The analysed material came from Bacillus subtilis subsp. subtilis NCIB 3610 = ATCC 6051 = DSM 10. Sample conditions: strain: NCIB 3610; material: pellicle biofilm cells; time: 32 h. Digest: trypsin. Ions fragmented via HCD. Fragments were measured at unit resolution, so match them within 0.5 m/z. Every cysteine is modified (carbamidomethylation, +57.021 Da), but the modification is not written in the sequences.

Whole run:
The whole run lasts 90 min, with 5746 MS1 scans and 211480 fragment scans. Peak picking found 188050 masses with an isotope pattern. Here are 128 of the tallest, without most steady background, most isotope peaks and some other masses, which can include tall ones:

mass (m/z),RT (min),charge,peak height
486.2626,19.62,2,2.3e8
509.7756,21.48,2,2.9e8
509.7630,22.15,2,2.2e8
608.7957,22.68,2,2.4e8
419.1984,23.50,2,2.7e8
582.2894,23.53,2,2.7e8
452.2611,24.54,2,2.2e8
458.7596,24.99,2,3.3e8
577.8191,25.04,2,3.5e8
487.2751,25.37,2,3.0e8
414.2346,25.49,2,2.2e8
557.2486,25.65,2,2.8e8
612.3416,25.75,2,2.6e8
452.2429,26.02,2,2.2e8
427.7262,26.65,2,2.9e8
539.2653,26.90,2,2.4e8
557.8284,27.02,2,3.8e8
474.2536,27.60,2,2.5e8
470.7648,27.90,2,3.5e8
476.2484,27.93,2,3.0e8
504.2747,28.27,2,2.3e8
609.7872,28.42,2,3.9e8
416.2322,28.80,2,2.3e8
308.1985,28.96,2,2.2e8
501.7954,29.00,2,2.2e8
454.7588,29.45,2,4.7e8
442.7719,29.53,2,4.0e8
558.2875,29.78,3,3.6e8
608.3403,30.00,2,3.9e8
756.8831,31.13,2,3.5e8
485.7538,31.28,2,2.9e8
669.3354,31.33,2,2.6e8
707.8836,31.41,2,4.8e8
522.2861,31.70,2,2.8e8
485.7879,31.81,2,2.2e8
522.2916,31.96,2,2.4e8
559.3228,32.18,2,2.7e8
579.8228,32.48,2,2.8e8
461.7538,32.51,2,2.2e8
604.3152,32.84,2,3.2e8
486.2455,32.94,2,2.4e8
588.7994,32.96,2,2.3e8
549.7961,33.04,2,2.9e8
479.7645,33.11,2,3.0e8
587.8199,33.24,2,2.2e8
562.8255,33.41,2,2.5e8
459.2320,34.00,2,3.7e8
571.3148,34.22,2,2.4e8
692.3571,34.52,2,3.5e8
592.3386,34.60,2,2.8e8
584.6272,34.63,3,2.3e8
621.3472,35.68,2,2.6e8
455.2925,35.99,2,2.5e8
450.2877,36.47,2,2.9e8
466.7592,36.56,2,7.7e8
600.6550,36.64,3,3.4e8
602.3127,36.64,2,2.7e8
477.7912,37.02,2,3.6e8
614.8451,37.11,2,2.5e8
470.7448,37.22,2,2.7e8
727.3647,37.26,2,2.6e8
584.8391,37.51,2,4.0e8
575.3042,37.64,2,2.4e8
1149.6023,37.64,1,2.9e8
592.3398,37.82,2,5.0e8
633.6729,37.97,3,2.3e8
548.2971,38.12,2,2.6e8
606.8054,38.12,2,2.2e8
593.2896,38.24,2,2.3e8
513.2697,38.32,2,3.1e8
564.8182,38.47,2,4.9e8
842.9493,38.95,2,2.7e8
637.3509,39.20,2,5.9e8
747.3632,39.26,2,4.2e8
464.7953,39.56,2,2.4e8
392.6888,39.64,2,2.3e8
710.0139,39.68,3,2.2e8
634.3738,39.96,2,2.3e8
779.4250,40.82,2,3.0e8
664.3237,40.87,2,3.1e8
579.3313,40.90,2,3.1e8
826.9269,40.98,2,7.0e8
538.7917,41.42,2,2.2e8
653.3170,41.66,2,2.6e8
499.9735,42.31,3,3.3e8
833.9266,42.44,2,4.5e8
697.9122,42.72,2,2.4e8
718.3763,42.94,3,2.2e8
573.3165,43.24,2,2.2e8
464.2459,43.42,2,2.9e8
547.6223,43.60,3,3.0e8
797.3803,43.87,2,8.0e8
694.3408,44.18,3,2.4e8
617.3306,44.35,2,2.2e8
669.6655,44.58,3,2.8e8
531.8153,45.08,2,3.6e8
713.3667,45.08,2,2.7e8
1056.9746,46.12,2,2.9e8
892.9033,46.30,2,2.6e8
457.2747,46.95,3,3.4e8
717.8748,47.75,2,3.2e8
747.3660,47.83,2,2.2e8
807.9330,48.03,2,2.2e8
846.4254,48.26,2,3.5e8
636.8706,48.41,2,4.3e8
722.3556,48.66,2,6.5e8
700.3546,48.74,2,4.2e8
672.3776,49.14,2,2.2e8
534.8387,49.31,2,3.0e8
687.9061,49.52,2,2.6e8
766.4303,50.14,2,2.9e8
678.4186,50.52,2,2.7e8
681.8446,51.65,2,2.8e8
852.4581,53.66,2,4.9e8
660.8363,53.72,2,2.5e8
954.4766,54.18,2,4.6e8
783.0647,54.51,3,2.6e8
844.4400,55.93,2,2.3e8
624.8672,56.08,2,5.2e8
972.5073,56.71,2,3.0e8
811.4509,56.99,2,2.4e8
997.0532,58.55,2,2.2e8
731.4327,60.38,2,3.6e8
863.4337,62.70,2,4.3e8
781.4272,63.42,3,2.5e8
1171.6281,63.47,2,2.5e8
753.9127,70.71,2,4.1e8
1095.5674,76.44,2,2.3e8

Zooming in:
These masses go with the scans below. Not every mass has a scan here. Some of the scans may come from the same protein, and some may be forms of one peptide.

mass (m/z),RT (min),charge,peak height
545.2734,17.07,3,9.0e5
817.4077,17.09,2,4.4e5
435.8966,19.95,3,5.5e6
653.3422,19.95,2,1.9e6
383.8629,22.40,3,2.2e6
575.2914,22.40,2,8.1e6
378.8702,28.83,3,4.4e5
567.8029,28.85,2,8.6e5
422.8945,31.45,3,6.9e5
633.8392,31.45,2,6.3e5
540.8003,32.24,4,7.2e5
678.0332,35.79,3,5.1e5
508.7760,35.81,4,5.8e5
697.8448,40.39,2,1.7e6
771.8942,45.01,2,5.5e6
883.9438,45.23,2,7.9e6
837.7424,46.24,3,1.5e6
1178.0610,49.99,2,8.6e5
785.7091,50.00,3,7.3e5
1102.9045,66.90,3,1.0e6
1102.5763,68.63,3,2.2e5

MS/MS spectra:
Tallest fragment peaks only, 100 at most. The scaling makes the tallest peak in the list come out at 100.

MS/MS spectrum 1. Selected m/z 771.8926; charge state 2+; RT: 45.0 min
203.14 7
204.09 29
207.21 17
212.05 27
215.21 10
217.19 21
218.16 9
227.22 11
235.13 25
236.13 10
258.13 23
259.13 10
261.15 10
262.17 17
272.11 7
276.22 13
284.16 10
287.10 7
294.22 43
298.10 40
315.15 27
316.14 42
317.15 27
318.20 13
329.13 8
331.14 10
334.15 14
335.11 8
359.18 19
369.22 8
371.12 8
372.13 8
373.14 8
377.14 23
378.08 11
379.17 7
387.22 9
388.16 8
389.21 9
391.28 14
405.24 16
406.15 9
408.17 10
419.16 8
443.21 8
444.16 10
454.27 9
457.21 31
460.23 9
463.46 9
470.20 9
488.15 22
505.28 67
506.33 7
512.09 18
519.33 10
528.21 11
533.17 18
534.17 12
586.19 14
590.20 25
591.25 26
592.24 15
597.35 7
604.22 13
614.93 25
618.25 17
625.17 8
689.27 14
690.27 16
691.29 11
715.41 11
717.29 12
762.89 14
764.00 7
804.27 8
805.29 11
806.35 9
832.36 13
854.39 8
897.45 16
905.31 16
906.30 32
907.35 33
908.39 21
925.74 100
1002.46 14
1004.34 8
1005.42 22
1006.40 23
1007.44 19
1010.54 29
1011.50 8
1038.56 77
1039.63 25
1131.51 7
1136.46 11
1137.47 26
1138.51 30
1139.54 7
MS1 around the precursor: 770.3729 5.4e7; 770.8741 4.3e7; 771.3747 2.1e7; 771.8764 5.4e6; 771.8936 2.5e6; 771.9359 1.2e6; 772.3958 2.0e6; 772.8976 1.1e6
Candidate peptides: {"WQPEGIDLASGIEK": "very high, 99%"}
Assignments:
276.22 y2
287.10 a2
298.10 b2-NH3
315.15 b2
389.21 y3
533.17 y5
604.22 y6
614.93 y12 2+
717.29 y7
762.89 precursor-H2O 2+
832.36 y8
1002.46 y10
1010.54 b9
1011.50 b9 isotope
1131.51 y11
1136.46 b11-H2O
1137.47 b11-NH3

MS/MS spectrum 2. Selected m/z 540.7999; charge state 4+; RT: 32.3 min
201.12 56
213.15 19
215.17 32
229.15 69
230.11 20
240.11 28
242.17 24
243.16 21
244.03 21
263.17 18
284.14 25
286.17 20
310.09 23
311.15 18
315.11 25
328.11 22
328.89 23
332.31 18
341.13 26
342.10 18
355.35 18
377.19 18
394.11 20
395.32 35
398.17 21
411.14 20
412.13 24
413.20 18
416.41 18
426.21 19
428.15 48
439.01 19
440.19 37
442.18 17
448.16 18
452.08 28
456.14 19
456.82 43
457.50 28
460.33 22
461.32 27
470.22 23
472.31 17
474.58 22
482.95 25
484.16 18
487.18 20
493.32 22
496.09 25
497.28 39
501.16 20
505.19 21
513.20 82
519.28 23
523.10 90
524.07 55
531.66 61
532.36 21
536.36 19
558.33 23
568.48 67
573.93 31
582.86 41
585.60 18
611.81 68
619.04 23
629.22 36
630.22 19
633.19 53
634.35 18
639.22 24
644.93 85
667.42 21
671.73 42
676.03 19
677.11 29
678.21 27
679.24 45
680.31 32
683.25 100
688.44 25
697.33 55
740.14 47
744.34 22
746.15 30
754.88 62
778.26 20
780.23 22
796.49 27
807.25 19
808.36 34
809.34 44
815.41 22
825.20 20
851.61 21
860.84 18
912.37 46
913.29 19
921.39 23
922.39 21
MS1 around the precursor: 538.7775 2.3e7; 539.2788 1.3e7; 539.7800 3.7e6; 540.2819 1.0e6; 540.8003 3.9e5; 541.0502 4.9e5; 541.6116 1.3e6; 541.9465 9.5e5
Candidate peptides: {"LDVIQLHGDEKPADAAALRK": "very high, 99%"}
Assignments:
201.12 a2
229.15 b2
310.09 b3-H2O
328.11 b3
456.82 y9 2+
487.18 y4
536.36 precursor-H2O 4+
558.33 y5
611.81 y17 3+
629.22 y6
630.22 y6 isotope
644.93 y18 3+
671.73 y13 2+
683.25 y19 3+
740.14 y14 2+
744.34 y7
796.49 y15 2+
815.41 y8
912.37 y9
913.29 y9 isotope

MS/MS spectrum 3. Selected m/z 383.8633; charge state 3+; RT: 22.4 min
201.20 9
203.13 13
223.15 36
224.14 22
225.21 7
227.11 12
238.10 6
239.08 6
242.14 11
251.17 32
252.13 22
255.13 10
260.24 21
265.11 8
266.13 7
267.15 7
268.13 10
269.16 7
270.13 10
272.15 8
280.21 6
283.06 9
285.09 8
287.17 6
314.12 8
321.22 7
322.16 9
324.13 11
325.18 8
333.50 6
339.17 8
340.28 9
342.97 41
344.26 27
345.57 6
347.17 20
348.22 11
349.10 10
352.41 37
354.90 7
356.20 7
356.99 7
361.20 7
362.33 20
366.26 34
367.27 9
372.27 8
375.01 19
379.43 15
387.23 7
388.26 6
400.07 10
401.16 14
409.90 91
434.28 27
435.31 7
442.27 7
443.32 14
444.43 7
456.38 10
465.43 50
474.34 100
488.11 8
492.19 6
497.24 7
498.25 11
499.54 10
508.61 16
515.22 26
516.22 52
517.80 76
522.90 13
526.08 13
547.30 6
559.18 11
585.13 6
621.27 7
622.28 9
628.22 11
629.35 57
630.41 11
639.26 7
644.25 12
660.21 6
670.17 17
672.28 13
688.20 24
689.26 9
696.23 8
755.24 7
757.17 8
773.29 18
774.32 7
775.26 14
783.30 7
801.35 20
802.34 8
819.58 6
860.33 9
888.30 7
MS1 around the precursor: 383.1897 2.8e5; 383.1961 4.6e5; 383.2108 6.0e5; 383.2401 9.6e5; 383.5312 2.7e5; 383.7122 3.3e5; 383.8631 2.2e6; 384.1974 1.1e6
Candidate peptides: {"DSEDRLSSLK": "very high, 99%"}
Assignments:
203.13 b2
260.24 y2
314.12 b3-H2O
347.17 y3
352.41 y6 2+
409.90 y7 2+
434.28 y4
435.31 y4 isotope
474.34 y8 2+
517.80 y9 2+
547.30 y5

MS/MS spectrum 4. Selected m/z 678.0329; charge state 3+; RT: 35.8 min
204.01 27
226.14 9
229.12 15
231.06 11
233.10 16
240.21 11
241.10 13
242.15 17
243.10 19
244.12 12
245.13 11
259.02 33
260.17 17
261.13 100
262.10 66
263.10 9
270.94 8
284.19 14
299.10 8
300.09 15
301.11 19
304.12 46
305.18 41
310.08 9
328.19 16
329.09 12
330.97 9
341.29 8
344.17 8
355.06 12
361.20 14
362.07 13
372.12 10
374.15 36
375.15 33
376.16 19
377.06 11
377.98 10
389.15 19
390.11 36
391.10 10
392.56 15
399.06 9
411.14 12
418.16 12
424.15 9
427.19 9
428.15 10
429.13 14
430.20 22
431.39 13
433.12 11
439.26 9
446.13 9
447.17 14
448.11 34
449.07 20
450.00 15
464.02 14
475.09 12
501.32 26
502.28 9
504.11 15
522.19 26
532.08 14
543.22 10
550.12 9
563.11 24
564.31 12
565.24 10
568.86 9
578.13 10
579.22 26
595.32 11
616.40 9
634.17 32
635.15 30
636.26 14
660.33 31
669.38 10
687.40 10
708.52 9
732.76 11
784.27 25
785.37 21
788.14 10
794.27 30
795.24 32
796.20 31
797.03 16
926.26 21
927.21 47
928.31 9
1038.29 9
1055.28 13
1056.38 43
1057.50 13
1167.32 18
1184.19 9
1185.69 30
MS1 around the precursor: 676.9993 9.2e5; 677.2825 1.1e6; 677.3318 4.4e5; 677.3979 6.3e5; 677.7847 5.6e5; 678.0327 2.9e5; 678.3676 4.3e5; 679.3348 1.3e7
Against scan 2, this peptide measures about 128.09 Da lighter. Shared peaks include scan 2's b2 and b3. Moved by the same mass: that scan's y5 to 430.20 (y4 here), y6 to 501.32 (y5 here), y8 to 687.40 (y7 here), y9 to 784.27 (y8 here).
Candidate peptides: {"LDVIQLHGDEKPADAAALR": "high, 90%"}
Assignments:
229.12 b2
300.09 a3
310.08 b3-H2O
328.19 b3
430.20 y4
501.32 y5
502.28 y5 isotope
687.40 y7
784.27 y8

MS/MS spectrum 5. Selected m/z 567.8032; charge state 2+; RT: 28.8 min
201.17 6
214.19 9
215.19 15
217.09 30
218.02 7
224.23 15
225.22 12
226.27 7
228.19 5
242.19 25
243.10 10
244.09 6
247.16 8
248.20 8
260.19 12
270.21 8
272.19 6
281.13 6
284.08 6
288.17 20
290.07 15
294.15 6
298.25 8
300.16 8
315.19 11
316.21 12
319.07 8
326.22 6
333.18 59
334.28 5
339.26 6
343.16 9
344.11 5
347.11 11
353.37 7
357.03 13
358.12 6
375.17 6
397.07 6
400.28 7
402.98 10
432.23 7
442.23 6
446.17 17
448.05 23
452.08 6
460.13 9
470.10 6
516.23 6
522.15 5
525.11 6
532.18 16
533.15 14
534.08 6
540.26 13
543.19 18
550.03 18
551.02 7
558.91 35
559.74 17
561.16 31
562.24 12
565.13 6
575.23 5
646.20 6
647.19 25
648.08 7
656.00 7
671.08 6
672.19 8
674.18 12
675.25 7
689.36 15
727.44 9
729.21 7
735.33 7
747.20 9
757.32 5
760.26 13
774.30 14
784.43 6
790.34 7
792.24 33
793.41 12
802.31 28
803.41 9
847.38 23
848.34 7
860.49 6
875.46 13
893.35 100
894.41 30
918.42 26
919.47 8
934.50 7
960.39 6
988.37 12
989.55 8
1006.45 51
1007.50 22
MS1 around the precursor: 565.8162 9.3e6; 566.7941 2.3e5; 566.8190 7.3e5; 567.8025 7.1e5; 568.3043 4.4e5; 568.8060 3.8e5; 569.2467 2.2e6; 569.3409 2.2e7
Candidate peptides: {"KLTGCEIWK": "very high, 99%"}
Assignments:
214.19 a2
242.19 b2
288.17 y4 2+
315.19 a3
326.22 b3-NH3
333.18 y2
343.16 b3
400.28 b4
446.17 y3
543.19 b5-NH3
558.91 precursor-H2O 2+
575.23 y4
672.19 b6-NH3
689.36 b6
735.33 y5
784.43 b7-H2O
792.24 y6
793.41 y6 isotope
802.31 b7
803.41 b7 isotope
893.35 y7
894.41 y7 isotope
988.37 b8
989.55 b8 isotope
1006.45 y8
1007.50 y8 isotope

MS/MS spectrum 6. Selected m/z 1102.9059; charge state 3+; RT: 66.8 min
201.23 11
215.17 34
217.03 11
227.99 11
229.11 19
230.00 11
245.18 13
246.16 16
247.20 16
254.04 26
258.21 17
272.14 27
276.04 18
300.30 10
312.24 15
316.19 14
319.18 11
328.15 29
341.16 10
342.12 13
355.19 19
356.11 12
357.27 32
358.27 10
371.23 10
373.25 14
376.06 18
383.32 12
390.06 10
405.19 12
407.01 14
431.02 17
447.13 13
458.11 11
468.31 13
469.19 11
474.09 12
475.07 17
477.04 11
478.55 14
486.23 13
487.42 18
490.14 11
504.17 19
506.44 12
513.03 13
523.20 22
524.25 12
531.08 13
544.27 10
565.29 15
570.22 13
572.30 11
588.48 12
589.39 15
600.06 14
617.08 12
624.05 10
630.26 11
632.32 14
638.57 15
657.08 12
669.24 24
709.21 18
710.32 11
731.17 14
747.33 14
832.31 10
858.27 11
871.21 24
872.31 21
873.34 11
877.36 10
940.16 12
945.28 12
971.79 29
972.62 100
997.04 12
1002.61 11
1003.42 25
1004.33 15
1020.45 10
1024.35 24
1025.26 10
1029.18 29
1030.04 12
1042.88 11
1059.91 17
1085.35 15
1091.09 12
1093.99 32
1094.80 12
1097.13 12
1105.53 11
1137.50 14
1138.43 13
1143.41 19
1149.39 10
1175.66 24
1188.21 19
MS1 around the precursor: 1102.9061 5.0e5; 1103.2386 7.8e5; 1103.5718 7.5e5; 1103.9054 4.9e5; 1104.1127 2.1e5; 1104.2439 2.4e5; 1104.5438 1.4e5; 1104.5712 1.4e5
Candidate peptides: {"ITGITNFGAFVELPGGSTGLVHISEVADN[+0.9840]YVK": "very low, 35%"}
Assignments:
215.17 b2
246.16 y2
272.14 b3
357.27 a4
468.31 b5-H2O
486.23 b5
747.33 b7
972.62 y19 2+
1029.18 y20 2+
1093.99 y21 2+
1097.13 precursor-H2O 3+
1143.41 y22 2+

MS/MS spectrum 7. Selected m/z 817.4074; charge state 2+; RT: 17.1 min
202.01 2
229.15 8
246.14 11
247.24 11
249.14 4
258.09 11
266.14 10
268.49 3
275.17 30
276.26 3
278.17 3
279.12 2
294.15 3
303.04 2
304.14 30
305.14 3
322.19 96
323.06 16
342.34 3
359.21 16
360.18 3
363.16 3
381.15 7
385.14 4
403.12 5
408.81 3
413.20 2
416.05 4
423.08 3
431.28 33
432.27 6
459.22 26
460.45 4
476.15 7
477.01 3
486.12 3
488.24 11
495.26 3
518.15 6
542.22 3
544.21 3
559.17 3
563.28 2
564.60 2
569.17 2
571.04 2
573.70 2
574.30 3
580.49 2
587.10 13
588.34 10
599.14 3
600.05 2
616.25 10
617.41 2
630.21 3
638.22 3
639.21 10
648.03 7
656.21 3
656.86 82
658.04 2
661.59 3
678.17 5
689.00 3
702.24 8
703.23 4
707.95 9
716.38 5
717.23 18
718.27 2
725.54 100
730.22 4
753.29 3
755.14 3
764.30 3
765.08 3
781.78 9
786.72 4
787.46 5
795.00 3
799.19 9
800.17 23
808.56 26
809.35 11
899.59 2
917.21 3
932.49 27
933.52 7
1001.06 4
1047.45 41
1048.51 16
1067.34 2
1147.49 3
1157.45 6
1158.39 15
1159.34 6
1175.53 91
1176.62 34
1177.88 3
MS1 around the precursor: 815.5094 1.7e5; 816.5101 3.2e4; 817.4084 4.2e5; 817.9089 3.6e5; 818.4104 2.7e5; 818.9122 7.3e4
Candidate peptides: {"ALHHQDNTTQEIAR": "very high, 99%"}
Assignments:
229.15 y2-NH3
246.14 y2
294.15 a3
304.14 b3-H2O
322.19 b3
359.21 y3
360.18 y3 isotope
431.28 a4
459.22 b4
488.24 y4
569.17 b5-H2O
616.25 y5
617.41 y5 isotope
656.86 y11 2+
702.24 b6
703.23 b6 isotope
717.23 y6
718.27 y6 isotope
725.54 y12 2+
781.78 y13 2+
808.56 precursor-H2O 2+
932.49 y8
933.52 y8 isotope
1047.45 y9
1048.51 y9 isotope
1157.45 y10-H2O
1175.53 y10
1176.62 y10 isotope

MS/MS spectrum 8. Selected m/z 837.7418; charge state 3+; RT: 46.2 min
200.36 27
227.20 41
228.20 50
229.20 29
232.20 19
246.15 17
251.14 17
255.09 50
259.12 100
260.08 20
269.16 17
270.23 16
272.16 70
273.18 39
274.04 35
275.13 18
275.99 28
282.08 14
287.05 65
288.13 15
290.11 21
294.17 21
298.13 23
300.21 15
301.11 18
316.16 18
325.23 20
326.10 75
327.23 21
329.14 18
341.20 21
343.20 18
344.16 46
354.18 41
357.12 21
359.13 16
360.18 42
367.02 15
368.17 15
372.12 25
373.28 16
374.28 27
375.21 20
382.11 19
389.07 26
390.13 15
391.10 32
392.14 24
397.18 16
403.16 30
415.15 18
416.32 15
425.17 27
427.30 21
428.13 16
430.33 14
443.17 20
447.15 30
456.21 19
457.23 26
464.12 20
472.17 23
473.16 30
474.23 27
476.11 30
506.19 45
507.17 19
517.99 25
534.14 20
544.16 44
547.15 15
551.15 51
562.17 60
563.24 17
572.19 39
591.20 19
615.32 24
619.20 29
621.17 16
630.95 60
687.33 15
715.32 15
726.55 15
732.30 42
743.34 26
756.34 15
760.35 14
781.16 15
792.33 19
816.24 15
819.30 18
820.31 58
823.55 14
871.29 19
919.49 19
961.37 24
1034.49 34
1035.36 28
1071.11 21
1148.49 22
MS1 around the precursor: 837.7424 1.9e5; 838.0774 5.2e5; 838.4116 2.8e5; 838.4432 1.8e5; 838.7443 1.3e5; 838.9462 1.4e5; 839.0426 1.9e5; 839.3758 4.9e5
Candidate peptides: {"GGTGVAFSWECVPEYQQAAIGKR": "very high, 99%"}
Assignments:
255.09 b4-H2O
343.20 y3-NH3
360.18 y3
372.12 b5
425.17 b6-H2O
443.17 b6
473.16 y4
544.16 y5
572.19 b7-H2O
615.32 y6
630.95 y11 2+
743.34 y7
871.29 y8
961.37 y16 2+
1034.49 y9
1035.36 y9 isotope
1148.49 y20 2+

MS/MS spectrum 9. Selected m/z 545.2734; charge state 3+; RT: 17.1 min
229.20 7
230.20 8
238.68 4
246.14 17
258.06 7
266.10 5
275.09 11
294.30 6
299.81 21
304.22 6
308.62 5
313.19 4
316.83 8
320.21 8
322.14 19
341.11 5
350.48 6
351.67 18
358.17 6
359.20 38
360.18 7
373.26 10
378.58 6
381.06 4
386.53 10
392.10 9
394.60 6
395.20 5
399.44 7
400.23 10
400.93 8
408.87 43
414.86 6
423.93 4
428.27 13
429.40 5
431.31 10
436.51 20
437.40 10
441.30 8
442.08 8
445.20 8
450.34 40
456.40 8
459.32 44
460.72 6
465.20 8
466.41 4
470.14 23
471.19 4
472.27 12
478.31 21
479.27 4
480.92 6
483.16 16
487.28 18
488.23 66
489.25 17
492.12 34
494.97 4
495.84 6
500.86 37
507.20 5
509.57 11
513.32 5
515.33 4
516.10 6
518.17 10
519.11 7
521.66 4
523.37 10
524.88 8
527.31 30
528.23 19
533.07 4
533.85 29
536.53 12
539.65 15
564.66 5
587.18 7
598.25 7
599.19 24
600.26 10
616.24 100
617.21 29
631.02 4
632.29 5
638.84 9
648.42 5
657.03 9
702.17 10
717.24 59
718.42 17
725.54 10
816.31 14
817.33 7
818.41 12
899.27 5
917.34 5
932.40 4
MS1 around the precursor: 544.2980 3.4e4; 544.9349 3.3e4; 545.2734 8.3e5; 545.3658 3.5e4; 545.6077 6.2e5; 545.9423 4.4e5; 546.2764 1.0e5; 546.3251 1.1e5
Same neutral mass as scan 7, in a different charge state and at about the same time. Recurring here: that scan's y2, y3, y4, y5, y6, y8, y11 2+ and y12 2+.
Candidate peptides: {"ALHHQDNTTQEIAR": "very high, 99%"}
Assignments:
246.14 y2
322.14 b3
351.67 b6 2+
359.20 y3
360.18 y3 isotope
408.87 b7 2+
450.34 b8-H2O 2+
459.32 b8 2+
488.23 y4
489.25 y4 isotope
500.86 b9-H2O 2+
587.18 b5
598.25 y5-H2O
616.24 y5
617.21 y5 isotope
657.03 y11 2+
717.24 y6
718.42 y6 isotope
725.54 y12 2+
816.31 b7
817.33 b7 isotope
818.41 y7
917.34 b8
932.40 y8

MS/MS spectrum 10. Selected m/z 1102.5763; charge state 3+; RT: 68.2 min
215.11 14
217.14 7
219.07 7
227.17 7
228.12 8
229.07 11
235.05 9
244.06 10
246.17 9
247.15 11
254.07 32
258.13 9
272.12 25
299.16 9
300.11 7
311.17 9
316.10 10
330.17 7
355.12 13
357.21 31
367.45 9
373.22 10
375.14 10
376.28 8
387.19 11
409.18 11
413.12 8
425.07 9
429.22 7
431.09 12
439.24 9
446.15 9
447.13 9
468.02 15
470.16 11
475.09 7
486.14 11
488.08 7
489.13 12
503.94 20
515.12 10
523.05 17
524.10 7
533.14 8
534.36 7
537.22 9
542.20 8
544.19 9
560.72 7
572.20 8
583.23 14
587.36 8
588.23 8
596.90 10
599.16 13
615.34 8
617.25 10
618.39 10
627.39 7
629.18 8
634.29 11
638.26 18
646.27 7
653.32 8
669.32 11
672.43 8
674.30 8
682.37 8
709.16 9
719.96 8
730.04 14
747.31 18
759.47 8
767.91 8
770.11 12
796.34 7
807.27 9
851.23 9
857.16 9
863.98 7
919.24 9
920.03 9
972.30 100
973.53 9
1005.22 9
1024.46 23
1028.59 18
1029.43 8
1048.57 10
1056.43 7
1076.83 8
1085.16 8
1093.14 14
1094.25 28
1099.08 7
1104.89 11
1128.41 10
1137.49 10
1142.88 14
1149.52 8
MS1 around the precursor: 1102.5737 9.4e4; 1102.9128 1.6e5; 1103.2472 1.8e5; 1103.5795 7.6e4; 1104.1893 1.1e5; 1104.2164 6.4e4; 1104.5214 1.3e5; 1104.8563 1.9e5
Candidate peptides: {"ITGITNFGAFVELPGGSTGLVHISEVADNYVK": "high, 90%"}
Assignments:
215.11 b2
228.12 y2-H2O
229.07 y2-NH3
246.17 y2
254.07 b3-H2O
272.12 b3
357.21 a4
409.18 y3
583.23 b6-NH3
638.26 y5
709.16 y6
747.31 b7
972.30 y19 2+
1024.46 y9
1028.59 y20 2+
1085.16 b22 2+
1093.14 y21 2+
1137.49 y10

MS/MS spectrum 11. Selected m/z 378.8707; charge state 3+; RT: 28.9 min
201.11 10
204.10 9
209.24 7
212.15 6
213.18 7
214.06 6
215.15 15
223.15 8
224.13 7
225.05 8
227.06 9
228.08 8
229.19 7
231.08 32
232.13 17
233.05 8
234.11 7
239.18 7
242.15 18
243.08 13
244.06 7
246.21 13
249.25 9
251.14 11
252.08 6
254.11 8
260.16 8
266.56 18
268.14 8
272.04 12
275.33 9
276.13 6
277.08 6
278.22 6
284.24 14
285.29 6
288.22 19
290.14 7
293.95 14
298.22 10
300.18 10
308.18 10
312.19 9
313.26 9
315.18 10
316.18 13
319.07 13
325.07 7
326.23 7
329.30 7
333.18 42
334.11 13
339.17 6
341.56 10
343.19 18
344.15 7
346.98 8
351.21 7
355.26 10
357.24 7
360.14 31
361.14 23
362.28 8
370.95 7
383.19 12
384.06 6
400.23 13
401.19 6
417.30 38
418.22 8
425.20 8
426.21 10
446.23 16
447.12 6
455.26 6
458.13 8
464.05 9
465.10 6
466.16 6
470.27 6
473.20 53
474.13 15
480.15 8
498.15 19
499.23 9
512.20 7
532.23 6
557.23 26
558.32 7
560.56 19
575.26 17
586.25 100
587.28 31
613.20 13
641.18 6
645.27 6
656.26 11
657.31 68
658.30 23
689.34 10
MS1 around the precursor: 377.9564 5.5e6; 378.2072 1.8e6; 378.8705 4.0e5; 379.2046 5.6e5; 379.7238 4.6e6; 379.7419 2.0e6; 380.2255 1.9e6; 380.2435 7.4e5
Same neutral mass as scan 5, at another charge and at about the same time. Recurring here: that scan's b2, b3, b4, b6, y2, y3, y4 and y4 2+.
Candidate peptides: {"KLTGCEIWK": "high, 95%"}
Assignments:
242.15 b2
288.22 y4 2+
315.18 a3 or y2-H2O
316.18 y2-NH3
333.18 y2
343.19 b3
400.23 b4
446.23 y3
575.26 y4
689.34 b6

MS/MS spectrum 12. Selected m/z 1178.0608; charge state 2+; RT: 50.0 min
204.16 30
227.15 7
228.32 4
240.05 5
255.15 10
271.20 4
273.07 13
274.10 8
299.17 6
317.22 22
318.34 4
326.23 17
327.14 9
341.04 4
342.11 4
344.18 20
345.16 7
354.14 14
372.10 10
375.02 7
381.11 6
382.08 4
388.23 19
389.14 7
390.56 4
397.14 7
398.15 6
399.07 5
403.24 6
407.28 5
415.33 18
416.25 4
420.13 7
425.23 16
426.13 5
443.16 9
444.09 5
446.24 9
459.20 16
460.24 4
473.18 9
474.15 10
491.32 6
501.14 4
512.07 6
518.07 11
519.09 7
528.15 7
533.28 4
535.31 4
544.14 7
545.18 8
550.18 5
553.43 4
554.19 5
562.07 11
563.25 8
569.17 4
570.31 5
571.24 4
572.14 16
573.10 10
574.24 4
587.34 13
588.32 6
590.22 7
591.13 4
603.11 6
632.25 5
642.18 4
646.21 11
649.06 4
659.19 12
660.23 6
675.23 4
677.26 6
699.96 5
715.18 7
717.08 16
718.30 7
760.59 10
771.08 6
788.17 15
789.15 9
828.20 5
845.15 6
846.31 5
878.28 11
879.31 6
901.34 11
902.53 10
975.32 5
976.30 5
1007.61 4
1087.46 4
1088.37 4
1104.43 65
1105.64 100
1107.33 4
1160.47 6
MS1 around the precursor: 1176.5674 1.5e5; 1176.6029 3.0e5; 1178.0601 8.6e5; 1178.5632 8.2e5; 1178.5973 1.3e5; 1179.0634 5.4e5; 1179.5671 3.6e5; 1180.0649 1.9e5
Relative to scan 8, the neutral mass is about 156.10 Da lighter. The peaks in common include scan 8's b5 and b6. Shifted by that mass: scan 8's y3 to 204.16 (y2 here), y4 to 317.22 (y3 here), y5 to 388.23 (y4 here), y6 to 459.20 (y5 here), y7 to 587.34 (y6 here).
Candidate peptides: {"GGTGVAFSWECVPEYQQAAIGK": "very high, 99%"}
Assignments:
204.16 y2
255.15 b4-H2O
273.07 b4
299.17 y3-H2O
317.22 y3
344.18 a5
354.14 b5-H2O
372.10 b5
388.23 y4
389.14 y4 isotope
425.23 b6-H2O
426.13 b6-H2O isotope
443.16 b6
459.20 y5
460.24 y5 isotope
570.31 y6-NH3
587.34 y6
588.32 y6 isotope
590.22 b7
659.19 b8-H2O
660.23 b8-H2O isotope
677.26 b8
1007.61 y9
1087.46 y10-NH3
1104.43 y10

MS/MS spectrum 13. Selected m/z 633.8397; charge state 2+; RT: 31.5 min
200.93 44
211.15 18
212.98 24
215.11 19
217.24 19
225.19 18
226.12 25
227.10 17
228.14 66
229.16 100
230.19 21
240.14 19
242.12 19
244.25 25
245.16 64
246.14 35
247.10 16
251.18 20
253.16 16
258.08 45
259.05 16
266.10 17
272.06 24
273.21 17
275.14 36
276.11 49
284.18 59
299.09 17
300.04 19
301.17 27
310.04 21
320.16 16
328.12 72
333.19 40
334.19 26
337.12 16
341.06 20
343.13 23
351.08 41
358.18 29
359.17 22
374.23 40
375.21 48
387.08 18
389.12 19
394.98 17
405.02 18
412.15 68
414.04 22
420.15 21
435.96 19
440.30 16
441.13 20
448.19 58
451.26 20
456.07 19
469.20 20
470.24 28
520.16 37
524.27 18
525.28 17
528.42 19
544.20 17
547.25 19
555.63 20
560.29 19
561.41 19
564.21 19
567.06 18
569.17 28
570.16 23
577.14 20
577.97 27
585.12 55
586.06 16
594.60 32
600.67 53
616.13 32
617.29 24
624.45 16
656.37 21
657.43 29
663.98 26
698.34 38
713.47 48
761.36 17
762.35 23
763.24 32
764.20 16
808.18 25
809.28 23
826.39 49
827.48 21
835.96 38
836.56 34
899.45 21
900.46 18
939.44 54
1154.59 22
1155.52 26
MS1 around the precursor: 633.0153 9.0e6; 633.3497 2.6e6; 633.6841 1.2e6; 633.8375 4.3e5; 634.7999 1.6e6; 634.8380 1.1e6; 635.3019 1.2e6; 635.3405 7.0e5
Candidate peptides: {"LDVIQLHGDEK": "very high, 99%"}
Assignments:
211.15 b2-H2O
229.16 b2
276.11 y2
328.12 b3
441.13 b4
448.19 y4
470.24 y8 2+
585.12 y5
586.06 y5 isotope
698.34 y6
826.39 y7
827.48 y7 isotope
939.44 y8

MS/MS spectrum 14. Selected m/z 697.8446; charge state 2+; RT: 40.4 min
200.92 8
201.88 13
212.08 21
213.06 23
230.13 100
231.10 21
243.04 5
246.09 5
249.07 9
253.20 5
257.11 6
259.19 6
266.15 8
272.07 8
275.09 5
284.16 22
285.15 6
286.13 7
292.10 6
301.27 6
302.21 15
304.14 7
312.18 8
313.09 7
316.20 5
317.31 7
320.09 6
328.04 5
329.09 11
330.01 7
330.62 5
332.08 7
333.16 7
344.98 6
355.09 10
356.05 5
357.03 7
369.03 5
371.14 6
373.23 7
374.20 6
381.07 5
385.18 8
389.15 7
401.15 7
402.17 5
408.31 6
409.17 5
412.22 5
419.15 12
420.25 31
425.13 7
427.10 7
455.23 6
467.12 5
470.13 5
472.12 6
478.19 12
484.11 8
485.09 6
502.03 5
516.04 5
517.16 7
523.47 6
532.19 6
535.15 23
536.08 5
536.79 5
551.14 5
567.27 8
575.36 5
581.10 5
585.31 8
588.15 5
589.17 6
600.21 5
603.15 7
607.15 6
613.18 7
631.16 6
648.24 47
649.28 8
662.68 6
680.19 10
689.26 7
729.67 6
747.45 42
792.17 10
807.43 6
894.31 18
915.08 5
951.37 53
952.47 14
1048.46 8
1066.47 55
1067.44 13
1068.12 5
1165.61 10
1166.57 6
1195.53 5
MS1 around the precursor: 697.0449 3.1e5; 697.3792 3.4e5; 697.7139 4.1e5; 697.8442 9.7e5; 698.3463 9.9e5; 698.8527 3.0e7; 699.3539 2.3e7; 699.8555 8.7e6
Candidate peptides: {"DNVDGFVIDSSVK": "very high, 99%"}
Assignments:
201.88 a2
212.08 b2-H2O
213.06 b2-NH3
230.13 b2
246.09 y2
312.18 b3-NH3
329.09 b3
333.16 y3
420.25 y4
427.10 b4-NH3
484.11 b5-NH3
535.15 y5
536.08 y5 isotope
648.24 y6 or b6
747.45 y7
894.31 y8
951.37 y9
952.47 y9 isotope
1048.46 y10-H2O
1066.47 y10
1067.44 y10 isotope
1165.61 y11
1166.57 y11 isotope

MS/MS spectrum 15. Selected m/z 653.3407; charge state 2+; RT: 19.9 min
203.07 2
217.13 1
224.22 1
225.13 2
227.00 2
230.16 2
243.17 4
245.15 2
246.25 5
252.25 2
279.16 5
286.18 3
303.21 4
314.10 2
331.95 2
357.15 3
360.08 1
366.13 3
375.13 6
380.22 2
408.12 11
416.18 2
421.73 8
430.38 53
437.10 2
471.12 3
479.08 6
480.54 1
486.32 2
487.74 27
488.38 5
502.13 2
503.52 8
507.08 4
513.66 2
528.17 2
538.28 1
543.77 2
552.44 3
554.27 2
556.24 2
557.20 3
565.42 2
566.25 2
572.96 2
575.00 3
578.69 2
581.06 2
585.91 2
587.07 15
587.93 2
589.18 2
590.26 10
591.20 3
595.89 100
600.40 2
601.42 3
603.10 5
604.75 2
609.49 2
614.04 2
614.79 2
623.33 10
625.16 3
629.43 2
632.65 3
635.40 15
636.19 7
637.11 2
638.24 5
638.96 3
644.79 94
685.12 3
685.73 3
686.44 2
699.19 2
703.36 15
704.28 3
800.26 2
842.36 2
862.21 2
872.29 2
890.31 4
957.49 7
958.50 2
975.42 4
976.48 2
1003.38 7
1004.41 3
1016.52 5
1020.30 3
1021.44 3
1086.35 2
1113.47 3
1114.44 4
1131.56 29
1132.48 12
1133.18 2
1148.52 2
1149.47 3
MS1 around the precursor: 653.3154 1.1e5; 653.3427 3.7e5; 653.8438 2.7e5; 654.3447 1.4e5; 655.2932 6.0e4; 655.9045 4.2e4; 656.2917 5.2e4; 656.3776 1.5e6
Against scan 3, the neutral mass is about 156.10 Da heavier. The peaks in common include that scan's b2. Shifted by that mass, divided by the ion's charge: scan 3's y4 to 590.26 (y5 here), y5 to 703.36 (y6 here), y6 2+ to 430.38 (y7 2+ here), y7 2+ to 487.74 (y8 2+ here), y9 2+ to 595.89 (y10 2+ here).
Candidate peptides: {"DSEDRLSSLKR": "very high, 99%"}
Assignments:
203.07 b2
286.18 y2-NH3
303.21 y2
314.10 b3-H2O
421.73 y7-H2O 2+ or y7-NH3 2+
430.38 y7 2+
486.32 y4-NH3
487.74 y8 2+
590.26 y5
591.20 y5 isotope
595.89 y10 2+
603.10 b5
703.36 y6
704.28 y6 isotope
890.31 b8
957.49 y8-NH3
958.50 y8-NH3 isotope
975.42 a9
1003.38 b9
1004.41 b9 isotope
1113.47 b10-H2O
1114.44 b10-NH3
1131.56 b10
1132.48 b10 isotope

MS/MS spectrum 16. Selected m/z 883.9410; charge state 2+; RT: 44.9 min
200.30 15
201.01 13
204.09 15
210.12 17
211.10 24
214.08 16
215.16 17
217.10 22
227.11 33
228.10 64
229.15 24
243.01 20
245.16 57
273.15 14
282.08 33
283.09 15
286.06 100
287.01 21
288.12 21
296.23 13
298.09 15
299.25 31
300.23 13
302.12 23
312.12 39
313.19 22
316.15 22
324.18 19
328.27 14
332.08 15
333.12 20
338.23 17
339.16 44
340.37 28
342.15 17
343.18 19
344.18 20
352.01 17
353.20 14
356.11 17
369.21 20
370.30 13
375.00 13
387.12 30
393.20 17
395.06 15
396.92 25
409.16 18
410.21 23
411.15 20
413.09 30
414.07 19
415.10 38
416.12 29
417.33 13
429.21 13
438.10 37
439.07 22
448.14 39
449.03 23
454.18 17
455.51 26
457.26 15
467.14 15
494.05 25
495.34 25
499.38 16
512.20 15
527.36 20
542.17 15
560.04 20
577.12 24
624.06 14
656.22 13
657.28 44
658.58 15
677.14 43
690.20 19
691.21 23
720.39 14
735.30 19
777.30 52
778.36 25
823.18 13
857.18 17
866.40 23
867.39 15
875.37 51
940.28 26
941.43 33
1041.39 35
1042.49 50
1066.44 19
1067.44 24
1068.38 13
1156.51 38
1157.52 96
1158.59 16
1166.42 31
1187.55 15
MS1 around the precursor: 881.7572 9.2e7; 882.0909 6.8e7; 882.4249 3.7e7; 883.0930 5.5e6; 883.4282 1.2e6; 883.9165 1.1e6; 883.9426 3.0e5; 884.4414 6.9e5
Candidate peptides: {"QVAGVFVNESIETMSR": "moderate, 75%"}
Assignments:
210.12 b2-H2O
211.10 b2-NH3
228.10 b2
282.08 b3-NH3
299.25 b3
328.27 a4
338.23 b4-H2O
339.16 b4-NH3
356.11 b4
393.20 y3
494.05 y4
657.28 y11 2+
875.37 precursor-H2O 2+
1066.44 y9

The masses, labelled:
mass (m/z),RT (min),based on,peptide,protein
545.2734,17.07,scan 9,ALHHQDNTTQEIAR,trpF
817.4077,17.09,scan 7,ALHHQDNTTQEIAR,trpF
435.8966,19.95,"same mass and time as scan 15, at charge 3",DSEDRLSSLKR,yabR
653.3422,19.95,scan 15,DSEDRLSSLKR,yabR
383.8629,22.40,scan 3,DSEDRLSSLK,yabR
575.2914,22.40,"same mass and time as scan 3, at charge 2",DSEDRLSSLK,yabR
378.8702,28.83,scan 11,KLTGCEIWK,trpF
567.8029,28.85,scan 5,KLTGCEIWK,trpF
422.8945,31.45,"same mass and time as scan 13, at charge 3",LDVIQLHGDEK,trpF
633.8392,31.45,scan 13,LDVIQLHGDEK,trpF
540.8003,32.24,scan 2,LDVIQLHGDEKPADAAALRK,trpF
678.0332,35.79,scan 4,LDVIQLHGDEKPADAAALR,trpF
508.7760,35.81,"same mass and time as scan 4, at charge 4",LDVIQLHGDEKPADAAALR,trpF
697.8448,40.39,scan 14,DNVDGFVIDSSVK,trpF
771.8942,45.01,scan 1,WQPEGIDLASGIEK,trpF
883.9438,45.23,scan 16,QVAGVFVNESIETMSR (uncertain),"trpF, if the peptide is right"
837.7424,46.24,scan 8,GGTGVAFSWECVPEYQQAAIGKR,trpF
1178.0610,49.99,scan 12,GGTGVAFSWECVPEYQQAAIGK,trpF
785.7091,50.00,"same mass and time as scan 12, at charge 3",GGTGVAFSWECVPEYQQAAIGK,trpF
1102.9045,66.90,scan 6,ITGITNFGAFVELPGGSTGLVHISEVADN[+0.9840]YVK (only a guess),"yabR, if the peptide is right"
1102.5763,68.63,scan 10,ITGITNFGAFVELPGGSTGLVHISEVADNYVK,yabR

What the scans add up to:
- Scans 1, 2, 4, 5, 7, 8, 9, 11, 12, 13 and 14: 9 peptides of N-(5'-phosphoribosyl)anthranilate isomerase (trpF, P20167). These scans cover residues 78-119, 122-134, 138-160 and 178-191 of its 215 residues. Scan 16 may belong here too.
- Scans 3, 10 and 15: 3 peptides of Uncharacterized protein YabR (yabR, P37560). These scans cover residues 13-44 and 104-114 of its 128 residues. Scan 6 may belong here too.